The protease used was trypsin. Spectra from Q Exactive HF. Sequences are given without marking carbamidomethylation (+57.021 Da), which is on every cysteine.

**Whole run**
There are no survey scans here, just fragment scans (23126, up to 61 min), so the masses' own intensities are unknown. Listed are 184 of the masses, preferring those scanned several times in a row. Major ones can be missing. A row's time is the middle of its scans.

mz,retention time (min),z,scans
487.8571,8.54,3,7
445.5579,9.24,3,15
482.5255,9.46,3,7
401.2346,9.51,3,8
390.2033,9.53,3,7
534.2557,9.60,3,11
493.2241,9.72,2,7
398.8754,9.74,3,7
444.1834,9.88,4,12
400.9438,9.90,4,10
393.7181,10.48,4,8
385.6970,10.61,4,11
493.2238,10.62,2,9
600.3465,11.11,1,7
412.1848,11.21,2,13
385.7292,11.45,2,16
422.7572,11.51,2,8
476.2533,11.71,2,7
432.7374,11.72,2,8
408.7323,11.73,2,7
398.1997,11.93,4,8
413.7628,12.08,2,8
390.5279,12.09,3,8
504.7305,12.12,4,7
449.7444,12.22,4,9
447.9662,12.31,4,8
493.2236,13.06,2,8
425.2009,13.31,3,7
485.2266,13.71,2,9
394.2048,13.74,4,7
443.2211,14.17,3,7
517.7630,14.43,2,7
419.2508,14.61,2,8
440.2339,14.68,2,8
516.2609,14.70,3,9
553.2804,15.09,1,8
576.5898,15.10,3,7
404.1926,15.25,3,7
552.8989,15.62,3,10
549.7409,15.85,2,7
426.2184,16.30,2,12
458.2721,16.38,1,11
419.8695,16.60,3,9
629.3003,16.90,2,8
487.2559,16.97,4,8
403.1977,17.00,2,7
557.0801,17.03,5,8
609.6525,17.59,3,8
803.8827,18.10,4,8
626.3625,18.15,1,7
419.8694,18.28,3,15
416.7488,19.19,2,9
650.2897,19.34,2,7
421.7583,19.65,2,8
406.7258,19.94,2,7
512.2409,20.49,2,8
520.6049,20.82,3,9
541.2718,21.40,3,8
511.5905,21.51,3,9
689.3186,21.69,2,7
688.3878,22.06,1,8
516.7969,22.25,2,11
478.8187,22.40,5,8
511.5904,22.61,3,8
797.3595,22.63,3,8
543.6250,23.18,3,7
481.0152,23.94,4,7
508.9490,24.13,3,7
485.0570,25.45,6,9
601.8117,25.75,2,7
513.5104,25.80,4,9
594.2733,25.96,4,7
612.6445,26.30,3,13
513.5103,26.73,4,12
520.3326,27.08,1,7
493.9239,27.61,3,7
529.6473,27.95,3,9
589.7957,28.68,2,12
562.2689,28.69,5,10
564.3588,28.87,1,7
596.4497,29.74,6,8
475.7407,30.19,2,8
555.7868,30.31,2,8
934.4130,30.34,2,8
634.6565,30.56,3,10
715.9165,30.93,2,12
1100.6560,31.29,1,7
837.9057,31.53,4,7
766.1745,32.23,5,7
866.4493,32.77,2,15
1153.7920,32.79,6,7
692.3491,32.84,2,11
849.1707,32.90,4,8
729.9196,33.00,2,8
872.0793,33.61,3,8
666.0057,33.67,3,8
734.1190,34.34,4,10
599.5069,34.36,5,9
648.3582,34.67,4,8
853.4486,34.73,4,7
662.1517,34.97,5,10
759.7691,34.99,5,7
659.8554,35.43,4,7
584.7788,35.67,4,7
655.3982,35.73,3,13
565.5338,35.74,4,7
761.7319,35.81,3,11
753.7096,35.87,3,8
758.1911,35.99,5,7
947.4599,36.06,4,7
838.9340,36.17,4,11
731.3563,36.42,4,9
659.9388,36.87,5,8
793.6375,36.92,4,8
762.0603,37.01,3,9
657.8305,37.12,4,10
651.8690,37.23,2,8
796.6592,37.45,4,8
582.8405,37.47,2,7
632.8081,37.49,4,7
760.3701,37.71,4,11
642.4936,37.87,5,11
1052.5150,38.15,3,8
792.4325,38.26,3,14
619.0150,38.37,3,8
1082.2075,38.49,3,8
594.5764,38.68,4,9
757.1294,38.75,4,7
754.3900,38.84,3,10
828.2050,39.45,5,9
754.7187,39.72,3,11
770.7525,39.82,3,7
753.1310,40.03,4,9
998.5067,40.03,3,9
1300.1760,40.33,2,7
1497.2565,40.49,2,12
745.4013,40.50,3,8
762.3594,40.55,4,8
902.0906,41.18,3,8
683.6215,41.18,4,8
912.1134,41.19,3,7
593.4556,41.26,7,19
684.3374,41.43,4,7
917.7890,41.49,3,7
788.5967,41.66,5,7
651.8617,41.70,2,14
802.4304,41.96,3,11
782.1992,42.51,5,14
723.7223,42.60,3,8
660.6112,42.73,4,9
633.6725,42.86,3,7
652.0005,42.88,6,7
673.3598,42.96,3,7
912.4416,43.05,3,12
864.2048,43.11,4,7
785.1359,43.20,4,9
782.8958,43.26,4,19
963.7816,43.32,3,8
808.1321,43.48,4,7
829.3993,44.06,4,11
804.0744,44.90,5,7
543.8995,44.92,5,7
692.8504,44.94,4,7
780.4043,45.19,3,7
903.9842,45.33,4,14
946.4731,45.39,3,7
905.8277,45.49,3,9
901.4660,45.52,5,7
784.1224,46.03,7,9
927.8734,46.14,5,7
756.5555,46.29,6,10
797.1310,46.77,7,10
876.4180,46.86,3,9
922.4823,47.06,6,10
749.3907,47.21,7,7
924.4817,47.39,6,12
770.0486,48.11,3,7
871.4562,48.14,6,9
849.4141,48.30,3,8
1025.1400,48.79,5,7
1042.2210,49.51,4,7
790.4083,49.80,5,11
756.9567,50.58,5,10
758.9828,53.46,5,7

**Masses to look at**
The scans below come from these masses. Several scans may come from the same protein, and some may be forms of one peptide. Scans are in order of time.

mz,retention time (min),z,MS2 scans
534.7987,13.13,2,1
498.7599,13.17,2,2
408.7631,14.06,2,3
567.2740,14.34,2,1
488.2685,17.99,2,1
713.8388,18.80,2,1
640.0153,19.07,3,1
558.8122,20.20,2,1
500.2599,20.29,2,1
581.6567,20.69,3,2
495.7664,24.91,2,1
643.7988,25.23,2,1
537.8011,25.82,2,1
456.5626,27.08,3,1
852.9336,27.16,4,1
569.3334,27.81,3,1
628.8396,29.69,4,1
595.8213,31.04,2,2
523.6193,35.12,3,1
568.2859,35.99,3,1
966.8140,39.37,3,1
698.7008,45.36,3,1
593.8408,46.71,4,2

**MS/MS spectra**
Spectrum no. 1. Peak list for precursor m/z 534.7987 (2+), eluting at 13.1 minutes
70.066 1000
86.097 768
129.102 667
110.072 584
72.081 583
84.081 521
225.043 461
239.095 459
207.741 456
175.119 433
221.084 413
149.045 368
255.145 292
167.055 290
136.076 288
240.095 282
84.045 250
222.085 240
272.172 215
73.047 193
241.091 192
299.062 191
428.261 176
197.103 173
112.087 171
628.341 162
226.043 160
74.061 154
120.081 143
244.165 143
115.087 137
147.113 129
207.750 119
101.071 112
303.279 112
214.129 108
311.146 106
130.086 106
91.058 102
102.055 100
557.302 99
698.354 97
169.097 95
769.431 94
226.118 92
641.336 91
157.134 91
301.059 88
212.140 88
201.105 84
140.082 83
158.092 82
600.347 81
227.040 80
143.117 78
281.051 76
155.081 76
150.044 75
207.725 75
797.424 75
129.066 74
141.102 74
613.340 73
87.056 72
Ion assignments: y1 +R (175.119); y2 +P (272.172); y4 +GV (428.261); y5 +E (557.302); y6 +A (628.341); b2 +GR (214.129); b6 (641.336); b7 +G (698.354); b8 +V (797.424); y1-NH3 (158.092); y2-NH3 (255.145); b2-NH3 (197.103); b3-NH3 (311.146); a6 (613.340); a8 (769.431); immonium P (70.066); immonium V (72.081); immonium E-H2O (84.045); immonium L/I (86.097); immonium N (87.056); immonium E (102.055); immonium R-NH3 (112.087)
First choice: GRNLAEGVPR
Confidence: 0.99

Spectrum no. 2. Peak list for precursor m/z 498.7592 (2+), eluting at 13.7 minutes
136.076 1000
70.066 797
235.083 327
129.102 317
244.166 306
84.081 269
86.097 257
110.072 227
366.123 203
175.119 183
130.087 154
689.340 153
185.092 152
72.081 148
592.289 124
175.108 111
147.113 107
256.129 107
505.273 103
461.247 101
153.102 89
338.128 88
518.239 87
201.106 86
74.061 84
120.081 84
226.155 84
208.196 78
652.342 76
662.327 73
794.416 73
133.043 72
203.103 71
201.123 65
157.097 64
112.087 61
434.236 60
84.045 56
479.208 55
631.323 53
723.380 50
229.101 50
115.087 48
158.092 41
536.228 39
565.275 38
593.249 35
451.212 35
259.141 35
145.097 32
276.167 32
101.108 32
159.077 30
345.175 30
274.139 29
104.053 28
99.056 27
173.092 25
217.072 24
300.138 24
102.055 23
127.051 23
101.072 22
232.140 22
Ion assignments: y1 +R (175.119); y2 +T (276.167); y5 +GTA (505.273); y6 +F (652.342); y7 +A (723.380); y8 +A (794.416); b2 +TT (203.103); b3 +A (274.139); b4 +A (345.175); y1-NH3 (158.092); y2-NH3 (259.141); b2-H2O (185.092); b3-H2O (256.129); a1 (74.061); a2 (175.108); immonium R-NH3 (112.087); immonium F (120.081)
First choice: TTAAFGTATR
Confidence: 0.99

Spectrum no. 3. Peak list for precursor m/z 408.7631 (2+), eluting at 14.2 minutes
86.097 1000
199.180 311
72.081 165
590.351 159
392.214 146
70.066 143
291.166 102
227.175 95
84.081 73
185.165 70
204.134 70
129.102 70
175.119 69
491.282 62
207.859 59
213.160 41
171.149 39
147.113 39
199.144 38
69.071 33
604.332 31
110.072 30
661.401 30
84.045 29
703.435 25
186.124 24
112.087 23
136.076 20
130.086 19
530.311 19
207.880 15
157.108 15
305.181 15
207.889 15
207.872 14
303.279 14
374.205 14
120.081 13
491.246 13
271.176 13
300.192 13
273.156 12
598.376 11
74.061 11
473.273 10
Ion assignments: y1 +K (147.113); y2 +G (204.134); y3 +S (291.166); y4 +T (392.214); y5 +V (491.282); y6 +V (590.351); y7 +I (703.435); b2 +II (227.175); y1-H2O (129.102); y1-NH3 (130.086); y2-H2O (186.124); y3-H2O (273.156); y4-H2O (374.205); y5-H2O (473.273); a2 (199.180); int(VV-CO) (171.149); int(IV-CO) (185.165); int(VV) (199.144); int(IV) (213.160); int(VVT) (300.192); immonium V (72.081); immonium T (74.061); immonium K-NH3 (84.081); immonium L/I (86.097)
First choice: IIVVTSGK
Confidence: 0.99

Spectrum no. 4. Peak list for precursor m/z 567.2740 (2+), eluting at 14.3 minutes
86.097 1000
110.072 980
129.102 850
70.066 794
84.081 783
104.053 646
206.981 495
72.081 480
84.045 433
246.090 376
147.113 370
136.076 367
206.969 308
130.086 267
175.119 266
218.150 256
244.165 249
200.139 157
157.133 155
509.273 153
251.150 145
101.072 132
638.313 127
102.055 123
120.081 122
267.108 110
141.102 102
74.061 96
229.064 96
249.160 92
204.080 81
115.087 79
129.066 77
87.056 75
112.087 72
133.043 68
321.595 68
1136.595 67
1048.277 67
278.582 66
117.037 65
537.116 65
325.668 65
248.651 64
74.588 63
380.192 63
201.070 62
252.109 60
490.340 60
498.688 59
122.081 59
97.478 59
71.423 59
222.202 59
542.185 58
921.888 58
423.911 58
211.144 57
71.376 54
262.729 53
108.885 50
Ion assignments: y1 +K (147.113); y2 +A (218.150); y4 +YQ (509.273); y5 +E (638.313); b2 +MN (246.090); y1-H2O (129.102); y1-NH3 (130.086); y2-H2O (200.139); b2-NH3 (229.064); int(LHE) (380.192); immonium E-H2O (84.045); immonium K-NH3 (84.081); immonium L/I (86.097); immonium N (87.056); immonium Q (101.072); immonium E (102.055); immonium M (104.053); immonium H (110.072); immonium Y (136.076)
First choice: MNLHEYQAK
Confidence: 0.80

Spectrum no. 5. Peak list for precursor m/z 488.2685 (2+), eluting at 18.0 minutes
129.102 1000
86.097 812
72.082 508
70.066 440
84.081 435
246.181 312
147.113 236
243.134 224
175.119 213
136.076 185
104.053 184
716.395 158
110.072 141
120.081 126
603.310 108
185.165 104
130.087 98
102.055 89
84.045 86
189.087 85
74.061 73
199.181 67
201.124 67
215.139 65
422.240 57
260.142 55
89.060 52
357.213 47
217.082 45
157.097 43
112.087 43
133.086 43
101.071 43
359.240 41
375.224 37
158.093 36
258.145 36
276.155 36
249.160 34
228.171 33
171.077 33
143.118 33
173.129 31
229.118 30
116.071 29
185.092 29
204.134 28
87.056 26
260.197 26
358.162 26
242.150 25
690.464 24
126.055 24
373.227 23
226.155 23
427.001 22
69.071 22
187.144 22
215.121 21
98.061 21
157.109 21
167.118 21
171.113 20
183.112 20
Ion assignments: no assignments
First choice: unidentified

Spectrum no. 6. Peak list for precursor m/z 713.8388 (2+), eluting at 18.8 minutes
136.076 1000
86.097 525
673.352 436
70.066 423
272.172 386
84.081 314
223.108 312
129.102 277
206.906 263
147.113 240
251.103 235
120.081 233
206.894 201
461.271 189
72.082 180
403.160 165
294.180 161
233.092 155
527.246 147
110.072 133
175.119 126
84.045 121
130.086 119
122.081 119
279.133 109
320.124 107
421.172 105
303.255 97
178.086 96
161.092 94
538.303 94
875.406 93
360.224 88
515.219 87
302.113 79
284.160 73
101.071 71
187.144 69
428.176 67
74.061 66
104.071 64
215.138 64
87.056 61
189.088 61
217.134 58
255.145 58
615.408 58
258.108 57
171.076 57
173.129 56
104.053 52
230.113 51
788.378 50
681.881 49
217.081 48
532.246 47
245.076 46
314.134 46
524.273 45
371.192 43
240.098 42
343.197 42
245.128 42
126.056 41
Ion assignments: y1 +K (147.113); y3 +NV (360.224); y4 +T (461.271); y6 +PD (673.352); y7 +D (788.378); y8 +S (875.406); y1-H2O (129.102); y1-NH3 (130.086); y3-NH3 (343.197); b4-H2O (421.172); int(PDT) (314.134); int(PDTN) (428.176); int(PDTNV) (527.246); immonium P (70.066); immonium V (72.082); immonium T (74.061); immonium K-NH3 (84.081); immonium L/I (86.097); immonium N (87.056); immonium Y (136.076)
First choice: YTSSISDPDTNVK
Confidence: 0.75
Alternatives: YSTSISDPDTNVK (prob. 0.20)

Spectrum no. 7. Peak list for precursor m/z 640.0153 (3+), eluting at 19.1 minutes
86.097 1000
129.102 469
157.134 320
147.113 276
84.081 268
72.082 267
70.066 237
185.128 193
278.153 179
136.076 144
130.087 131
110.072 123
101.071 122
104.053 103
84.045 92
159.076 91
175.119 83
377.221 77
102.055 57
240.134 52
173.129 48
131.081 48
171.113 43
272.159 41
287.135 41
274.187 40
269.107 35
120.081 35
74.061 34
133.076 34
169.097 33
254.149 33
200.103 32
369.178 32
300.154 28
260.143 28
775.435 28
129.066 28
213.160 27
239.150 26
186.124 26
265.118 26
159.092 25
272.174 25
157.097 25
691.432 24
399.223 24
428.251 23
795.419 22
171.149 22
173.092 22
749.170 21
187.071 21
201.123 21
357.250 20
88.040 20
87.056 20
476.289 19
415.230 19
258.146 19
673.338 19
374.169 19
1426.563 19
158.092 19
Ion assignments: y1 +K (147.113); y1^2 (74.061); y2 +M (278.153); y3 +V (377.221); y4 +V (476.289); y7 +DAL (775.435); b2 +LA (185.128); b3 +S (272.159); b8^2 (415.230); y1-H2O (129.102); y1-NH3 (130.087); y2-H2O (260.143); b3-H2O (254.149); a2 (157.134); int(AS-CO) (131.081); int(AS) (159.076); int(GE) (187.071); int(AQ) (200.103); int(LV) (213.160); int(KE-H2O) (240.134); int(KE) (258.146); int(SAQ) (287.135); int(DAL) (300.154); int(DALV) (399.223); int(KDAL) (428.251); immonium V (72.082); immonium E-H2O (84.045); immonium K-NH3 (84.081); immonium L/I (86.097); immonium D (88.040); immonium Q (101.071); immonium E (102.055); immonium M (104.053)
First choice: LASAQKETGEKDALVVMK
Confidence: 0.90

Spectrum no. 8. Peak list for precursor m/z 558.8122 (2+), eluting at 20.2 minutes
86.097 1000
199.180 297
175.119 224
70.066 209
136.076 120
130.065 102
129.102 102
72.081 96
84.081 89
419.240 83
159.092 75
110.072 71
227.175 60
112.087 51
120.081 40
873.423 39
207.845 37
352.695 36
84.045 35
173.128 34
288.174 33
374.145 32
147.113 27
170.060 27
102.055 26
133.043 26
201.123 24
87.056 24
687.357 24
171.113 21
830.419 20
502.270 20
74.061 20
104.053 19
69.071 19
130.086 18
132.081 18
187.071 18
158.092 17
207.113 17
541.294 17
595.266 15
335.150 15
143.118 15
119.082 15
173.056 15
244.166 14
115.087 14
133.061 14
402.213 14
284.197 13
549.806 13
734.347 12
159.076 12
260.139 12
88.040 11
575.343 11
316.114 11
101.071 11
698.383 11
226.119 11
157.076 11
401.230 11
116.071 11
Ion assignments: y1 +R (175.119); y3 +PF (419.240); y4 +R (575.343); y4^2 (288.174); y5^2 +E (352.695); y8^2 +LGE (502.270); b2 +LL (227.175); b3 +G (284.197); b6 +EER (698.383); y1-NH3 (158.092); y3-H2O (401.230); y3-NH3 (402.213); y5-NH3 (687.357); y7-NH3 (873.423); a2 (199.180); precursor-H2O^2 (549.806); int(LG-CO) (143.118); int(GE-CO) (159.076); int(LG) (171.113); int(GE) (187.071); int(GEE) (316.114); immonium P (70.066); immonium E-H2O (84.045); immonium L/I (86.097); immonium E (102.055); immonium R-NH3 (112.087); immonium F (120.081)
First choice: LLGEERPFR
Confidence: 0.99

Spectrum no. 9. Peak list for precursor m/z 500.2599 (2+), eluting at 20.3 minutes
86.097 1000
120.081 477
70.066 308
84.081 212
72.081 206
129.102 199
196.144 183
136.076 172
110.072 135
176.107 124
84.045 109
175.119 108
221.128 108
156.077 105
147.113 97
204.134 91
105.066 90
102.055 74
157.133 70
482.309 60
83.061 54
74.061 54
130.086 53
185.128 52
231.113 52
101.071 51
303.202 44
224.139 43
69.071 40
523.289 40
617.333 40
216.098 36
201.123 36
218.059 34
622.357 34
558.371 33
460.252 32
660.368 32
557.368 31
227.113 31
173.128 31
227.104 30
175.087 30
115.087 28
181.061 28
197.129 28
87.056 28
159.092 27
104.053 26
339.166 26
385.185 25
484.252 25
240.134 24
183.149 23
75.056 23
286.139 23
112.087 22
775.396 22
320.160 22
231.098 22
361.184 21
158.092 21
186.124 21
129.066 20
Ion assignments: y1 +K (147.113); y2 +G (204.134); y3 +V (303.202); y5 +GY (523.289); y6 +V (622.357); y1-H2O (129.102); y1-NH3 (130.086); y2-H2O (186.124); b2-H2O (231.113); a2 (221.128); int(EVG) (286.139); int(VGY) (320.160); immonium V (72.081); immonium T (74.061); immonium E-H2O (84.045); immonium K-NH3 (84.081); immonium E (102.055); immonium F (120.081); immonium Y (136.076)
First choice: FTEVGYVGK
Confidence: 0.99

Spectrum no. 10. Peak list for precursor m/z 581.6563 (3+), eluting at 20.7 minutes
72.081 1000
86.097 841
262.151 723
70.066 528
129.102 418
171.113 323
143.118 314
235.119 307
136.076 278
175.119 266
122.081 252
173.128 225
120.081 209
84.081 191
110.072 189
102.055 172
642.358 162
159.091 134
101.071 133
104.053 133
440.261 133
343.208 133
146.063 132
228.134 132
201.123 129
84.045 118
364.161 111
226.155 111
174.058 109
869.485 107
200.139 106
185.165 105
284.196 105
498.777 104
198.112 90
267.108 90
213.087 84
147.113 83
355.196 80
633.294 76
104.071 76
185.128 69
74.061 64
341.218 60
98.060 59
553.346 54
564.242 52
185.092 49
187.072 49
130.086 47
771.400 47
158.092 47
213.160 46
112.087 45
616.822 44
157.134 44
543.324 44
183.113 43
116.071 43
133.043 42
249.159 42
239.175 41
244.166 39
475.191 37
Ion assignments: y1 +R (175.119); b3 +QLV (341.218); y1-NH3 (158.092); a1 (101.071); int(GLG) (228.134); int(LGI) (284.196); immonium V (72.081); immonium Q-NH3 (84.045); immonium L/I (86.097); immonium R-NH3 (112.087); immonium F (120.081)
First choice: QLVQQGLGIFGGAIADR
Confidence: 0.60

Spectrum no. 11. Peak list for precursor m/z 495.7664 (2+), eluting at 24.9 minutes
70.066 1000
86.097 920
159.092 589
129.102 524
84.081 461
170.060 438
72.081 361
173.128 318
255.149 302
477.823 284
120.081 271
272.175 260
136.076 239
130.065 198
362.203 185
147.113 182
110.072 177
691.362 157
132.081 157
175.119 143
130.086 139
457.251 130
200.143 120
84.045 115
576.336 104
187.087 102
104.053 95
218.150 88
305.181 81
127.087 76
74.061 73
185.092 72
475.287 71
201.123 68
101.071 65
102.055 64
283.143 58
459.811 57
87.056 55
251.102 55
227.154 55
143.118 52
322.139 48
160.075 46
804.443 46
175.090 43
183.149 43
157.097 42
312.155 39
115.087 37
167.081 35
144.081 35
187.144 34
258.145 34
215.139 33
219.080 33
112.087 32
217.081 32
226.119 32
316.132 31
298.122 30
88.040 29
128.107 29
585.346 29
Ion assignments: y1 +K (147.113); y2 +A (218.150); y3 +S (305.181); y4 +G (362.203); y5 +I (475.287); y6 +T (576.336); y7 +D (691.362); y8 +L (804.443); y1-H2O (129.102); y1-NH3 (130.086); y2-NH3 (201.123); a2 (272.175); int(IGS) (258.145); immonium T (74.061); immonium K-NH3 (84.081); immonium L/I (86.097); immonium D (88.040); immonium W (159.092)
First choice: WLDTIGSAK
Confidence: 0.99

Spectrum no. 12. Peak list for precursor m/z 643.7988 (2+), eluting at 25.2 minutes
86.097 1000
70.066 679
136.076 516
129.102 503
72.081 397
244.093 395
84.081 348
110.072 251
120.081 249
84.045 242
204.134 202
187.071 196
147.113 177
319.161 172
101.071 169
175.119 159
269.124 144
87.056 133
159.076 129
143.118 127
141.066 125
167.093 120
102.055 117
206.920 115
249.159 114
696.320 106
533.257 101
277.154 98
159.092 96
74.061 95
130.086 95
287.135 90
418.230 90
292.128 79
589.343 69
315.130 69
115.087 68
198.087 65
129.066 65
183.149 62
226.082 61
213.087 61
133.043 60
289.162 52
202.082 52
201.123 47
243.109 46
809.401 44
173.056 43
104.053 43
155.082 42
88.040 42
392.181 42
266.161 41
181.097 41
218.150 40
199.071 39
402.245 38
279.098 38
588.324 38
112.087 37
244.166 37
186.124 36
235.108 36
Ion assignments: y1 +K (147.113); y2 +G (204.134); y3 +D (319.161); y4 +V (418.230); y5 +D (533.257); y6 +Y (696.320); y7 +L (809.401); b2 +AD (187.071); b3 +G (244.093); b4 +A (315.130); y1-H2O (129.102); y1-NH3 (130.086); y2-H2O (186.124); b3-H2O (226.082); a2 (159.076); a4 (287.135); int(GA-CO) (101.071); int(GA) (129.066); int(DG) (173.056); int(AY) (235.108); int(YL-CO) (249.159); int(YL) (277.154); int(YD) (279.098); int(GAY) (292.128); int(LYD) (392.181); immonium V (72.081); immonium K-NH3 (84.081); immonium L/I (86.097); immonium D (88.040); immonium Y (136.076)
First choice: ADGAYLYDVDGK
Confidence: 0.99

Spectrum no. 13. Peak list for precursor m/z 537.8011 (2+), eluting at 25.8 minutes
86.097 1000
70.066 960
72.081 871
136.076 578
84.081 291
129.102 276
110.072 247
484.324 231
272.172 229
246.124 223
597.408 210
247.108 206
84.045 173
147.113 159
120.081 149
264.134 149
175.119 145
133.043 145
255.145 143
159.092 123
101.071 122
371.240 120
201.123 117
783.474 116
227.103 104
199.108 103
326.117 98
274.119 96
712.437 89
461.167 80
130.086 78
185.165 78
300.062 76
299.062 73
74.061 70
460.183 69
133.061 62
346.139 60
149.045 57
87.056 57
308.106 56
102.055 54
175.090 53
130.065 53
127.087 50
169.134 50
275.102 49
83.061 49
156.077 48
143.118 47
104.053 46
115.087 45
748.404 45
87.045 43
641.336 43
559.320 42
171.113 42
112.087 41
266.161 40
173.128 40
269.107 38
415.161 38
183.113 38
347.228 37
Ion assignments: y1 +R (175.119); y2 +P (272.172); y3 +V (371.240); y4 +I (484.324); y5 +I (597.408); y6 +D (712.437); y7 +A (783.474); y2-NH3 (255.145); b2-H2O (274.119); b2-NH3 (275.102); b3-NH3 (346.139); b4-H2O (460.183); b4-NH3 (461.167); a1 (101.071); a2 (264.134); immonium P (70.066); immonium V (72.081); immonium Q-NH3 (84.045); immonium L/I (86.097); immonium R-NH3 (112.087); immonium Y (136.076)
First choice: QYADIIVPR
Confidence: 0.99

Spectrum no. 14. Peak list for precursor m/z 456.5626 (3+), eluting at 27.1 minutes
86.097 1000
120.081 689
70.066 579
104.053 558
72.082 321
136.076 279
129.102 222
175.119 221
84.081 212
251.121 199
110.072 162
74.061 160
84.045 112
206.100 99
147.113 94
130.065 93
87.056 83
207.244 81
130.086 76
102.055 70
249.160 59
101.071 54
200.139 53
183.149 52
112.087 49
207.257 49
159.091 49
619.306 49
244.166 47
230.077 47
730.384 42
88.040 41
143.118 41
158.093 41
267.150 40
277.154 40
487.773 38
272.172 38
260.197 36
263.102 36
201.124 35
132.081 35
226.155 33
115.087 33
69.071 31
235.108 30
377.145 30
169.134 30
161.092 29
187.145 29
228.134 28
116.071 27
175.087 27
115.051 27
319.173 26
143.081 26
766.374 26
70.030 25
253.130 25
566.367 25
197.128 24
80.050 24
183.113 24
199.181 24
Ion assignments: y1 +R (175.119); y8^2 (487.773); y1-NH3 (158.093); y6-NH3 (730.384); a2 (251.121); int(LS-H2O) (183.113); int(NL-CO) (200.139); int(LS) (201.124); int(NL) (228.134); int(DN) (230.077); int(FD-CO) (235.108); int(FD) (263.102); int(FDN) (377.145); immonium T (74.061); immonium L/I (86.097); immonium N (87.056); immonium D (88.040); immonium M (104.053); immonium R-NH3 (112.087); immonium F (120.081)
First choice: MFDNLTDRLSR
Confidence: 0.60

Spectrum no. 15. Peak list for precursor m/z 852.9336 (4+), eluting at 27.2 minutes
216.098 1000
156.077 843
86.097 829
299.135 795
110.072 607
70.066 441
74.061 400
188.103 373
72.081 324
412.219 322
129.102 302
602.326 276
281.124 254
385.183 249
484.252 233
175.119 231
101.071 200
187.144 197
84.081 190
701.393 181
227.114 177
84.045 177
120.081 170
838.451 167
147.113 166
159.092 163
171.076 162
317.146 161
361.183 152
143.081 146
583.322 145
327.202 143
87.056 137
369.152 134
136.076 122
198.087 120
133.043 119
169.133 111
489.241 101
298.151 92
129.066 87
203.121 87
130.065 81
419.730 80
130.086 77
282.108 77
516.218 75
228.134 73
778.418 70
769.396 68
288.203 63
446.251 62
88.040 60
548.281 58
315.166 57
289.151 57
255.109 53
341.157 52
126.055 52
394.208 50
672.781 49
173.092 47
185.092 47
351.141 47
Ion assignments: y1 +R (175.119); y3 +GE (361.183); y4 +Q (489.241); y5 +L (602.326); y6 +V (701.393); y7 +H (838.451); y7^2 (419.730); b2 +NT (216.098); b3 +T (317.146); b2-H2O (198.087); b3-H2O (299.135); b4-H2O (412.219); a1 (87.056); a2 (188.103); a3 (289.151); int(TA) (173.092); int(QV) (228.134); int(SQV) (315.166); int(PTK) (327.202); immonium P (70.066); immonium V (72.081); immonium T (74.061); immonium E-H2O (84.045); immonium K-NH3 (84.081); immonium L/I (86.097); immonium D (88.040); immonium Q (101.071); immonium H (110.072); immonium F (120.081)
First choice: NTTIPTKHSQVFSTAEDNQSAVTIHVLQGER
Confidence: 0.90

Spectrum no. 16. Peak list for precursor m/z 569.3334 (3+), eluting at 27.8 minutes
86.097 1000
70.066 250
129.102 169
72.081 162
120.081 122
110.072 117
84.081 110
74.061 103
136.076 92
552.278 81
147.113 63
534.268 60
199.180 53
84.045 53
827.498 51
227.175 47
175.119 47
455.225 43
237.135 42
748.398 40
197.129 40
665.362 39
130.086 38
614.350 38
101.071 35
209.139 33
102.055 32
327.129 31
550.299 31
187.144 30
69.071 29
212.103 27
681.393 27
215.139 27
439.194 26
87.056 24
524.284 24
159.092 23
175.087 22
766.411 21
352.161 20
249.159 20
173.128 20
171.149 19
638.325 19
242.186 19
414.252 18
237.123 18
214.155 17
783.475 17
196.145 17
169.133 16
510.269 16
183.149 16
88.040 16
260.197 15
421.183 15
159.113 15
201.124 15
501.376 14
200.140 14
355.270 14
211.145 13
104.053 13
Ion assignments: y1 +K (147.113); y1^2 (74.061); y2 +L (260.197); y3^2 +L (187.144); y4 +K (501.376); y7 +PND (827.498); y7^2 (414.252); b2 +HV (237.135); b3 +D (352.161); b4 +S (439.194); b5 +L (552.278); b6 +I (665.362); b7 +T (766.411); y1-H2O (129.102); y1-NH3 (130.086); y2-H2O (242.186); y3-H2O (355.270); b4-H2O (421.183); b5-H2O (534.268); b7-H2O (748.398); a2 (209.139); a5 (524.284); int(SL-CO) (173.128); int(IP-CO) (183.149); int(IT-H2O) (197.129); int(LI-CO) (199.180); int(SL) (201.124); int(IP) (211.145); int(PN) (212.103); int(IT) (215.139); int(LI) (227.175); int(PND) (327.129); int(PNDK) (455.225); int(PNDKLL) (681.393); immonium P (70.066); immonium V (72.081); immonium K-NH3 (84.081); immonium L/I (86.097); immonium N (87.056); immonium D (88.040); immonium H (110.072)
First choice: HVDSLITIPNDKLLK
Confidence: 0.99

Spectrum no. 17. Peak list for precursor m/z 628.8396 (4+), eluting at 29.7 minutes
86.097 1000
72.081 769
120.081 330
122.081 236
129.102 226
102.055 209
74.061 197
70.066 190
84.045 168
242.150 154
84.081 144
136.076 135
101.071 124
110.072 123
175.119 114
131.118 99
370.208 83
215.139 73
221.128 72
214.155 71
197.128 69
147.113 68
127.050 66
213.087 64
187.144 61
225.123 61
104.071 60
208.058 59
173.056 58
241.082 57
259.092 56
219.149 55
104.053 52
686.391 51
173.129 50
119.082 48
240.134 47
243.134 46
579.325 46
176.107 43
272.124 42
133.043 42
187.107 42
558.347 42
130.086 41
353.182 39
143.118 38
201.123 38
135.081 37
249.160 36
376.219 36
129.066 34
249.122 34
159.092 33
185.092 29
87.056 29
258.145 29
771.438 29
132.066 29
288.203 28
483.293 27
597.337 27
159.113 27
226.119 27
Ion assignments: y1 +R (175.119); y4 +INR (558.347); y9^2 (579.325); y11^2 +TI (686.391); y13^2 +GL (771.438); b2 +LQ (242.150); b3 +Q (370.208); b4 +I (483.293); b2-NH3 (225.123); b3-NH3 (353.182); a2 (214.155); immonium V (72.081); immonium T (74.061); immonium E-H2O (84.045); immonium K-NH3 (84.081); immonium L/I (86.097); immonium N (87.056); immonium Q (101.071); immonium E (102.055)
First choice: LQQIEEETGLTIEQVKDINRR
Confidence: 0.90

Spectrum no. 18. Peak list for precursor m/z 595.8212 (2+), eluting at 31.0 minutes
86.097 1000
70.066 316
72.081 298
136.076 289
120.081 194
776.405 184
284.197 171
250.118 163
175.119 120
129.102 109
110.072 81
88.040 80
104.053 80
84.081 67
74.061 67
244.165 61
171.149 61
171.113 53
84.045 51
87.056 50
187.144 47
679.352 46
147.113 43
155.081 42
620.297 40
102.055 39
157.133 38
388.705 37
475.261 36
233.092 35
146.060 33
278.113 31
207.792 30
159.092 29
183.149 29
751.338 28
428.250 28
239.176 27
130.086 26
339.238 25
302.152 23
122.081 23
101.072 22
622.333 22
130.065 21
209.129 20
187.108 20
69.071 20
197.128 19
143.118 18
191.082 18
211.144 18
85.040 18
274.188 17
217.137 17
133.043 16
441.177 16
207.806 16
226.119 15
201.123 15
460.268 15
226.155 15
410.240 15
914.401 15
Ion assignments: y1 +R (175.119); y2 +V (274.188); y5 +GGS (475.261); y6 +F (622.333); y7 +G (679.352); y8 +P (776.405); y8^2 (388.705); b2 +LG (171.113); b3 +I (284.197); a2 (143.118); int(PG) (155.081); int(SV) (187.108); int(GIM) (302.152); immonium P (70.066); immonium V (72.081); immonium L/I (86.097); immonium M (104.053); immonium F (120.081)
First choice: LGIMPGFGGSVR
Confidence: 0.99

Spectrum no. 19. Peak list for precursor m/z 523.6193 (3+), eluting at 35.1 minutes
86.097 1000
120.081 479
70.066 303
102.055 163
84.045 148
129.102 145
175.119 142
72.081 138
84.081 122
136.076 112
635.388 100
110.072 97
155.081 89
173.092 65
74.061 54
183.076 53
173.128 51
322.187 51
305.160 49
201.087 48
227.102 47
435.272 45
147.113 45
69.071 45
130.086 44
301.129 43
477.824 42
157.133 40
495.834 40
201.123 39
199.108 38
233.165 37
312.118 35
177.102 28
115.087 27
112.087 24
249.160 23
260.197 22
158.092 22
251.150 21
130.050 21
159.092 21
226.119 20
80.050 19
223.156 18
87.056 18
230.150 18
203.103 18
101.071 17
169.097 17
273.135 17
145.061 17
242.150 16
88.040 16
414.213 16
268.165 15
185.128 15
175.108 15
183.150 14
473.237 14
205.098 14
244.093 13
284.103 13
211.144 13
Ion assignments: y1 +R (175.119); y2 +F (322.187); y3 +L (435.272); y5 +IS (635.388); b2 +TK (230.150); b4 +EN (473.237); y1-NH3 (158.092); y2-NH3 (305.160); a1 (74.061); int(GS) (145.061); int(IS-CO) (173.128); int(GF-CO) (177.102); int(IS) (201.123); int(GF) (205.098); int(EN) (244.093); immonium E-H2O (84.045); immonium K-NH3 (84.081); immonium L/I (86.097); immonium N (87.056); immonium E (102.055); immonium R-NH3 (112.087); immonium F (120.081)
First choice: TKENLGSGFISLFR
Confidence: 0.90

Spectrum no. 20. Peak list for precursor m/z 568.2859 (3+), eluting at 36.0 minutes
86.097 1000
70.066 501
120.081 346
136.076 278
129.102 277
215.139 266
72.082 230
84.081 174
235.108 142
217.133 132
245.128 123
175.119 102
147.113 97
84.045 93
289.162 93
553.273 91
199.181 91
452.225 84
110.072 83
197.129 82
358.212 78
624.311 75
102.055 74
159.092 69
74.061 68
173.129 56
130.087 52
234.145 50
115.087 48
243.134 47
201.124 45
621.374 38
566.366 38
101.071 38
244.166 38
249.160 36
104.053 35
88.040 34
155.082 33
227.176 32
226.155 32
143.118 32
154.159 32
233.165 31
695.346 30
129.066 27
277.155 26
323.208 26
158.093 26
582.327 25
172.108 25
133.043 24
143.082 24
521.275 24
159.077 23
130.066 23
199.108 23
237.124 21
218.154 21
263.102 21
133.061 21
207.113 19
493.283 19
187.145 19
Ion assignments: y1 +R (175.119); y3 +GG (289.162); y4 +Y (452.225); y5 +T (553.273); y6 +A (624.311); y7 +A (695.346); b2 +EI (243.134); y1-NH3 (158.093); b5-H2O (582.327); a1 (102.055); a2 (215.139); int(AA-CO) (115.087); int(AA) (143.082); int(AS) (159.077); int(YA-CO) (207.113); int(PF-CO) (217.133); int(YA) (235.108); int(PF) (245.128); int(LY-CO) (249.160); int(LY) (277.155); int(IPF) (358.212); int(PFLY) (521.275); immonium P (70.066); immonium T (74.061); immonium E-H2O (84.045); immonium L/I (86.097); immonium F (120.081); immonium Y (136.076)
First choice: EIPFLYASSAATYGGR
Confidence: 0.90

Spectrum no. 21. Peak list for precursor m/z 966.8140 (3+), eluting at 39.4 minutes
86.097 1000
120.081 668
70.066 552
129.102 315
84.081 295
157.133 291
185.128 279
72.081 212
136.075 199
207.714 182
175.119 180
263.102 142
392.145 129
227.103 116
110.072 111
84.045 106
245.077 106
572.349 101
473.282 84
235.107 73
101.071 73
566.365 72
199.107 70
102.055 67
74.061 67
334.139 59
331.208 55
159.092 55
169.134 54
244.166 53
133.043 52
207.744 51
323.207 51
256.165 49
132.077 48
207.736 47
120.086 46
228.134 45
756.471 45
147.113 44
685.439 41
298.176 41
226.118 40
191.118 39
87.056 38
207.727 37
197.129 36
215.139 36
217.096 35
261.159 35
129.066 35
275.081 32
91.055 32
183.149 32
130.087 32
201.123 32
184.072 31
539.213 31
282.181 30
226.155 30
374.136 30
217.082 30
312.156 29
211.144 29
Ion assignments: y1 +R (175.119); y5 (473.282); y6 +V (572.349); y7 +I (685.439); y8 +A (756.471); b2 +LA (185.128); a2 (157.133); int(AG-CO) (101.071); int(AG) (129.066); int(DE-CO) (217.082); int(GGI) (228.134); int(AY) (235.107); int(DE) (245.077); int(FD) (263.102); int(AFD) (334.139); int(FDE-H2O) (374.136); int(FDE) (392.145); int(FDEF) (539.213); immonium V (72.081); immonium E-H2O (84.045); immonium K-NH3 (84.081); immonium L/I (86.097); immonium E (102.055); immonium F (120.081); immonium Y (136.075)
First choice: LAFDEFDELAGDRAYADDKAIVGGIAR
Confidence: 0.60

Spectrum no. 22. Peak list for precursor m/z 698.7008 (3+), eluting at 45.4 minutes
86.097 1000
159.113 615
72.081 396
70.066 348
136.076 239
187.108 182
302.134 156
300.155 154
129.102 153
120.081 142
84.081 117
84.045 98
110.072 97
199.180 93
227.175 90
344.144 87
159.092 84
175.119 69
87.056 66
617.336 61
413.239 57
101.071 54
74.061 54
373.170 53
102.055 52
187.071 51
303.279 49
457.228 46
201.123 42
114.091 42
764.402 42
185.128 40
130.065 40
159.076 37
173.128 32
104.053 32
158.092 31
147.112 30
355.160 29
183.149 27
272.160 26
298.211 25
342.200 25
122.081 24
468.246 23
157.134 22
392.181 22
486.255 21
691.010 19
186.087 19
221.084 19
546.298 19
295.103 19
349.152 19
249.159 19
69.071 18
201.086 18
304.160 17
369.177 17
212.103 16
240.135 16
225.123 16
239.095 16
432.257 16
Ion assignments: y1 +R (175.119); y2 +E (304.160); y3 +K (432.257); y4 +N (546.298); y5 +A (617.336); y6 +F (764.402); b2 +SV (187.108); b3 +D (302.134); b4 +A (373.170); b5 +L (486.255); y1-NH3 (158.092); b4-H2O (355.160); b5-H2O (468.246); a2 (159.113); int(AL-CO) (157.134); int(DA-CO) (159.076); int(AL) (185.128); int(AN) (186.087); int(DA) (187.071); int(LL-CO) (199.180); int(LL) (227.175); int(ALL) (298.211); int(DAL) (300.155); int(LID) (342.200); int(IDD) (344.144); int(DALL) (413.239); int(LIDD) (457.228); immonium V (72.081); immonium E-H2O (84.045); immonium K-NH3 (84.081); immonium L/I (86.097); immonium N (87.056); immonium Q (101.071); immonium E (102.055); immonium F (120.081)
First choice: SVDALLIDDIQFFANKER
Confidence: 0.99

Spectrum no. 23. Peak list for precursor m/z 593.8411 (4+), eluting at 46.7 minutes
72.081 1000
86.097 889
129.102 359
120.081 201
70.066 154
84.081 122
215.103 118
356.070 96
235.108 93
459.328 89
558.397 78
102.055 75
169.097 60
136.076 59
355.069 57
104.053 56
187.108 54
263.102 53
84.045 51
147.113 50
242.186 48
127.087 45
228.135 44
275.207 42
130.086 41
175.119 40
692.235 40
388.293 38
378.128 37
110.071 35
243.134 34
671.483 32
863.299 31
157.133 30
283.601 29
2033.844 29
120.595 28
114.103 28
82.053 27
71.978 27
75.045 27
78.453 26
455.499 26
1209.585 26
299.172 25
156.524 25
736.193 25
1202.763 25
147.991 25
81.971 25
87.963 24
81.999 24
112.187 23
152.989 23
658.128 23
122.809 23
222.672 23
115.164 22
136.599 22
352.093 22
Ion assignments: y1 +K (147.113); y2 +K (275.207); y3 +L (388.293); y4 +A (459.328); y5 +V (558.397); y6 +L (671.483); b2 +VD (215.103); y1-H2O (129.102); y1-NH3 (130.086); a2 (187.108); int(NL) (228.135); int(DF-CO) (235.108); int(KL) (242.186); int(LE) (243.134); int(DF) (263.102); int(DFD) (378.128); immonium V (72.081); immonium E-H2O (84.045); immonium K-NH3 (84.081); immonium L/I (86.097); immonium E (102.055); immonium F (120.081)
First choice: VDFDADKLKENLEALLVALKK
Confidence: 0.90

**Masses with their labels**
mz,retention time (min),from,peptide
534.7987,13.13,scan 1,GRNLAEGVPR
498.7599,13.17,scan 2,TTAAFGTATR
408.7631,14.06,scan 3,IIVVTSGK
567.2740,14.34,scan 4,MNLHEYQAK (uncertain)
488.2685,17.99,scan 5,no label
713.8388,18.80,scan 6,YTSSISDPDTNVK (uncertain)
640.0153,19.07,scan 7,LASAQKETGEKDALVVMK
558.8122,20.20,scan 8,LLGEERPFR
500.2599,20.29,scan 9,FTEVGYVGK
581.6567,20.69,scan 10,QLVQQGLGIFGGAIADR (uncertain)
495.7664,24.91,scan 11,WLDTIGSAK
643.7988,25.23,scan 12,ADGAYLYDVDGK
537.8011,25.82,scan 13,QYADIIVPR
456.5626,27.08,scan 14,MFDNLTDRLSR (uncertain)
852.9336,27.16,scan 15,NTTIPTKHSQVFSTAEDNQSAVTIHVLQGER
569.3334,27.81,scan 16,HVDSLITIPNDKLLK
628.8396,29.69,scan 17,LQQIEEETGLTIEQVKDINRR
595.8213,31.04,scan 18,LGIMPGFGGSVR
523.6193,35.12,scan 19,TKENLGSGFISLFR
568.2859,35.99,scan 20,EIPFLYASSAATYGGR
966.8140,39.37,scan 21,LAFDEFDELAGDRAYADDKAIVGGIAR (uncertain)
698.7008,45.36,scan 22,SVDALLIDDIQFFANKER
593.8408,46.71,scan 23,VDFDADKLKENLEALLVALKK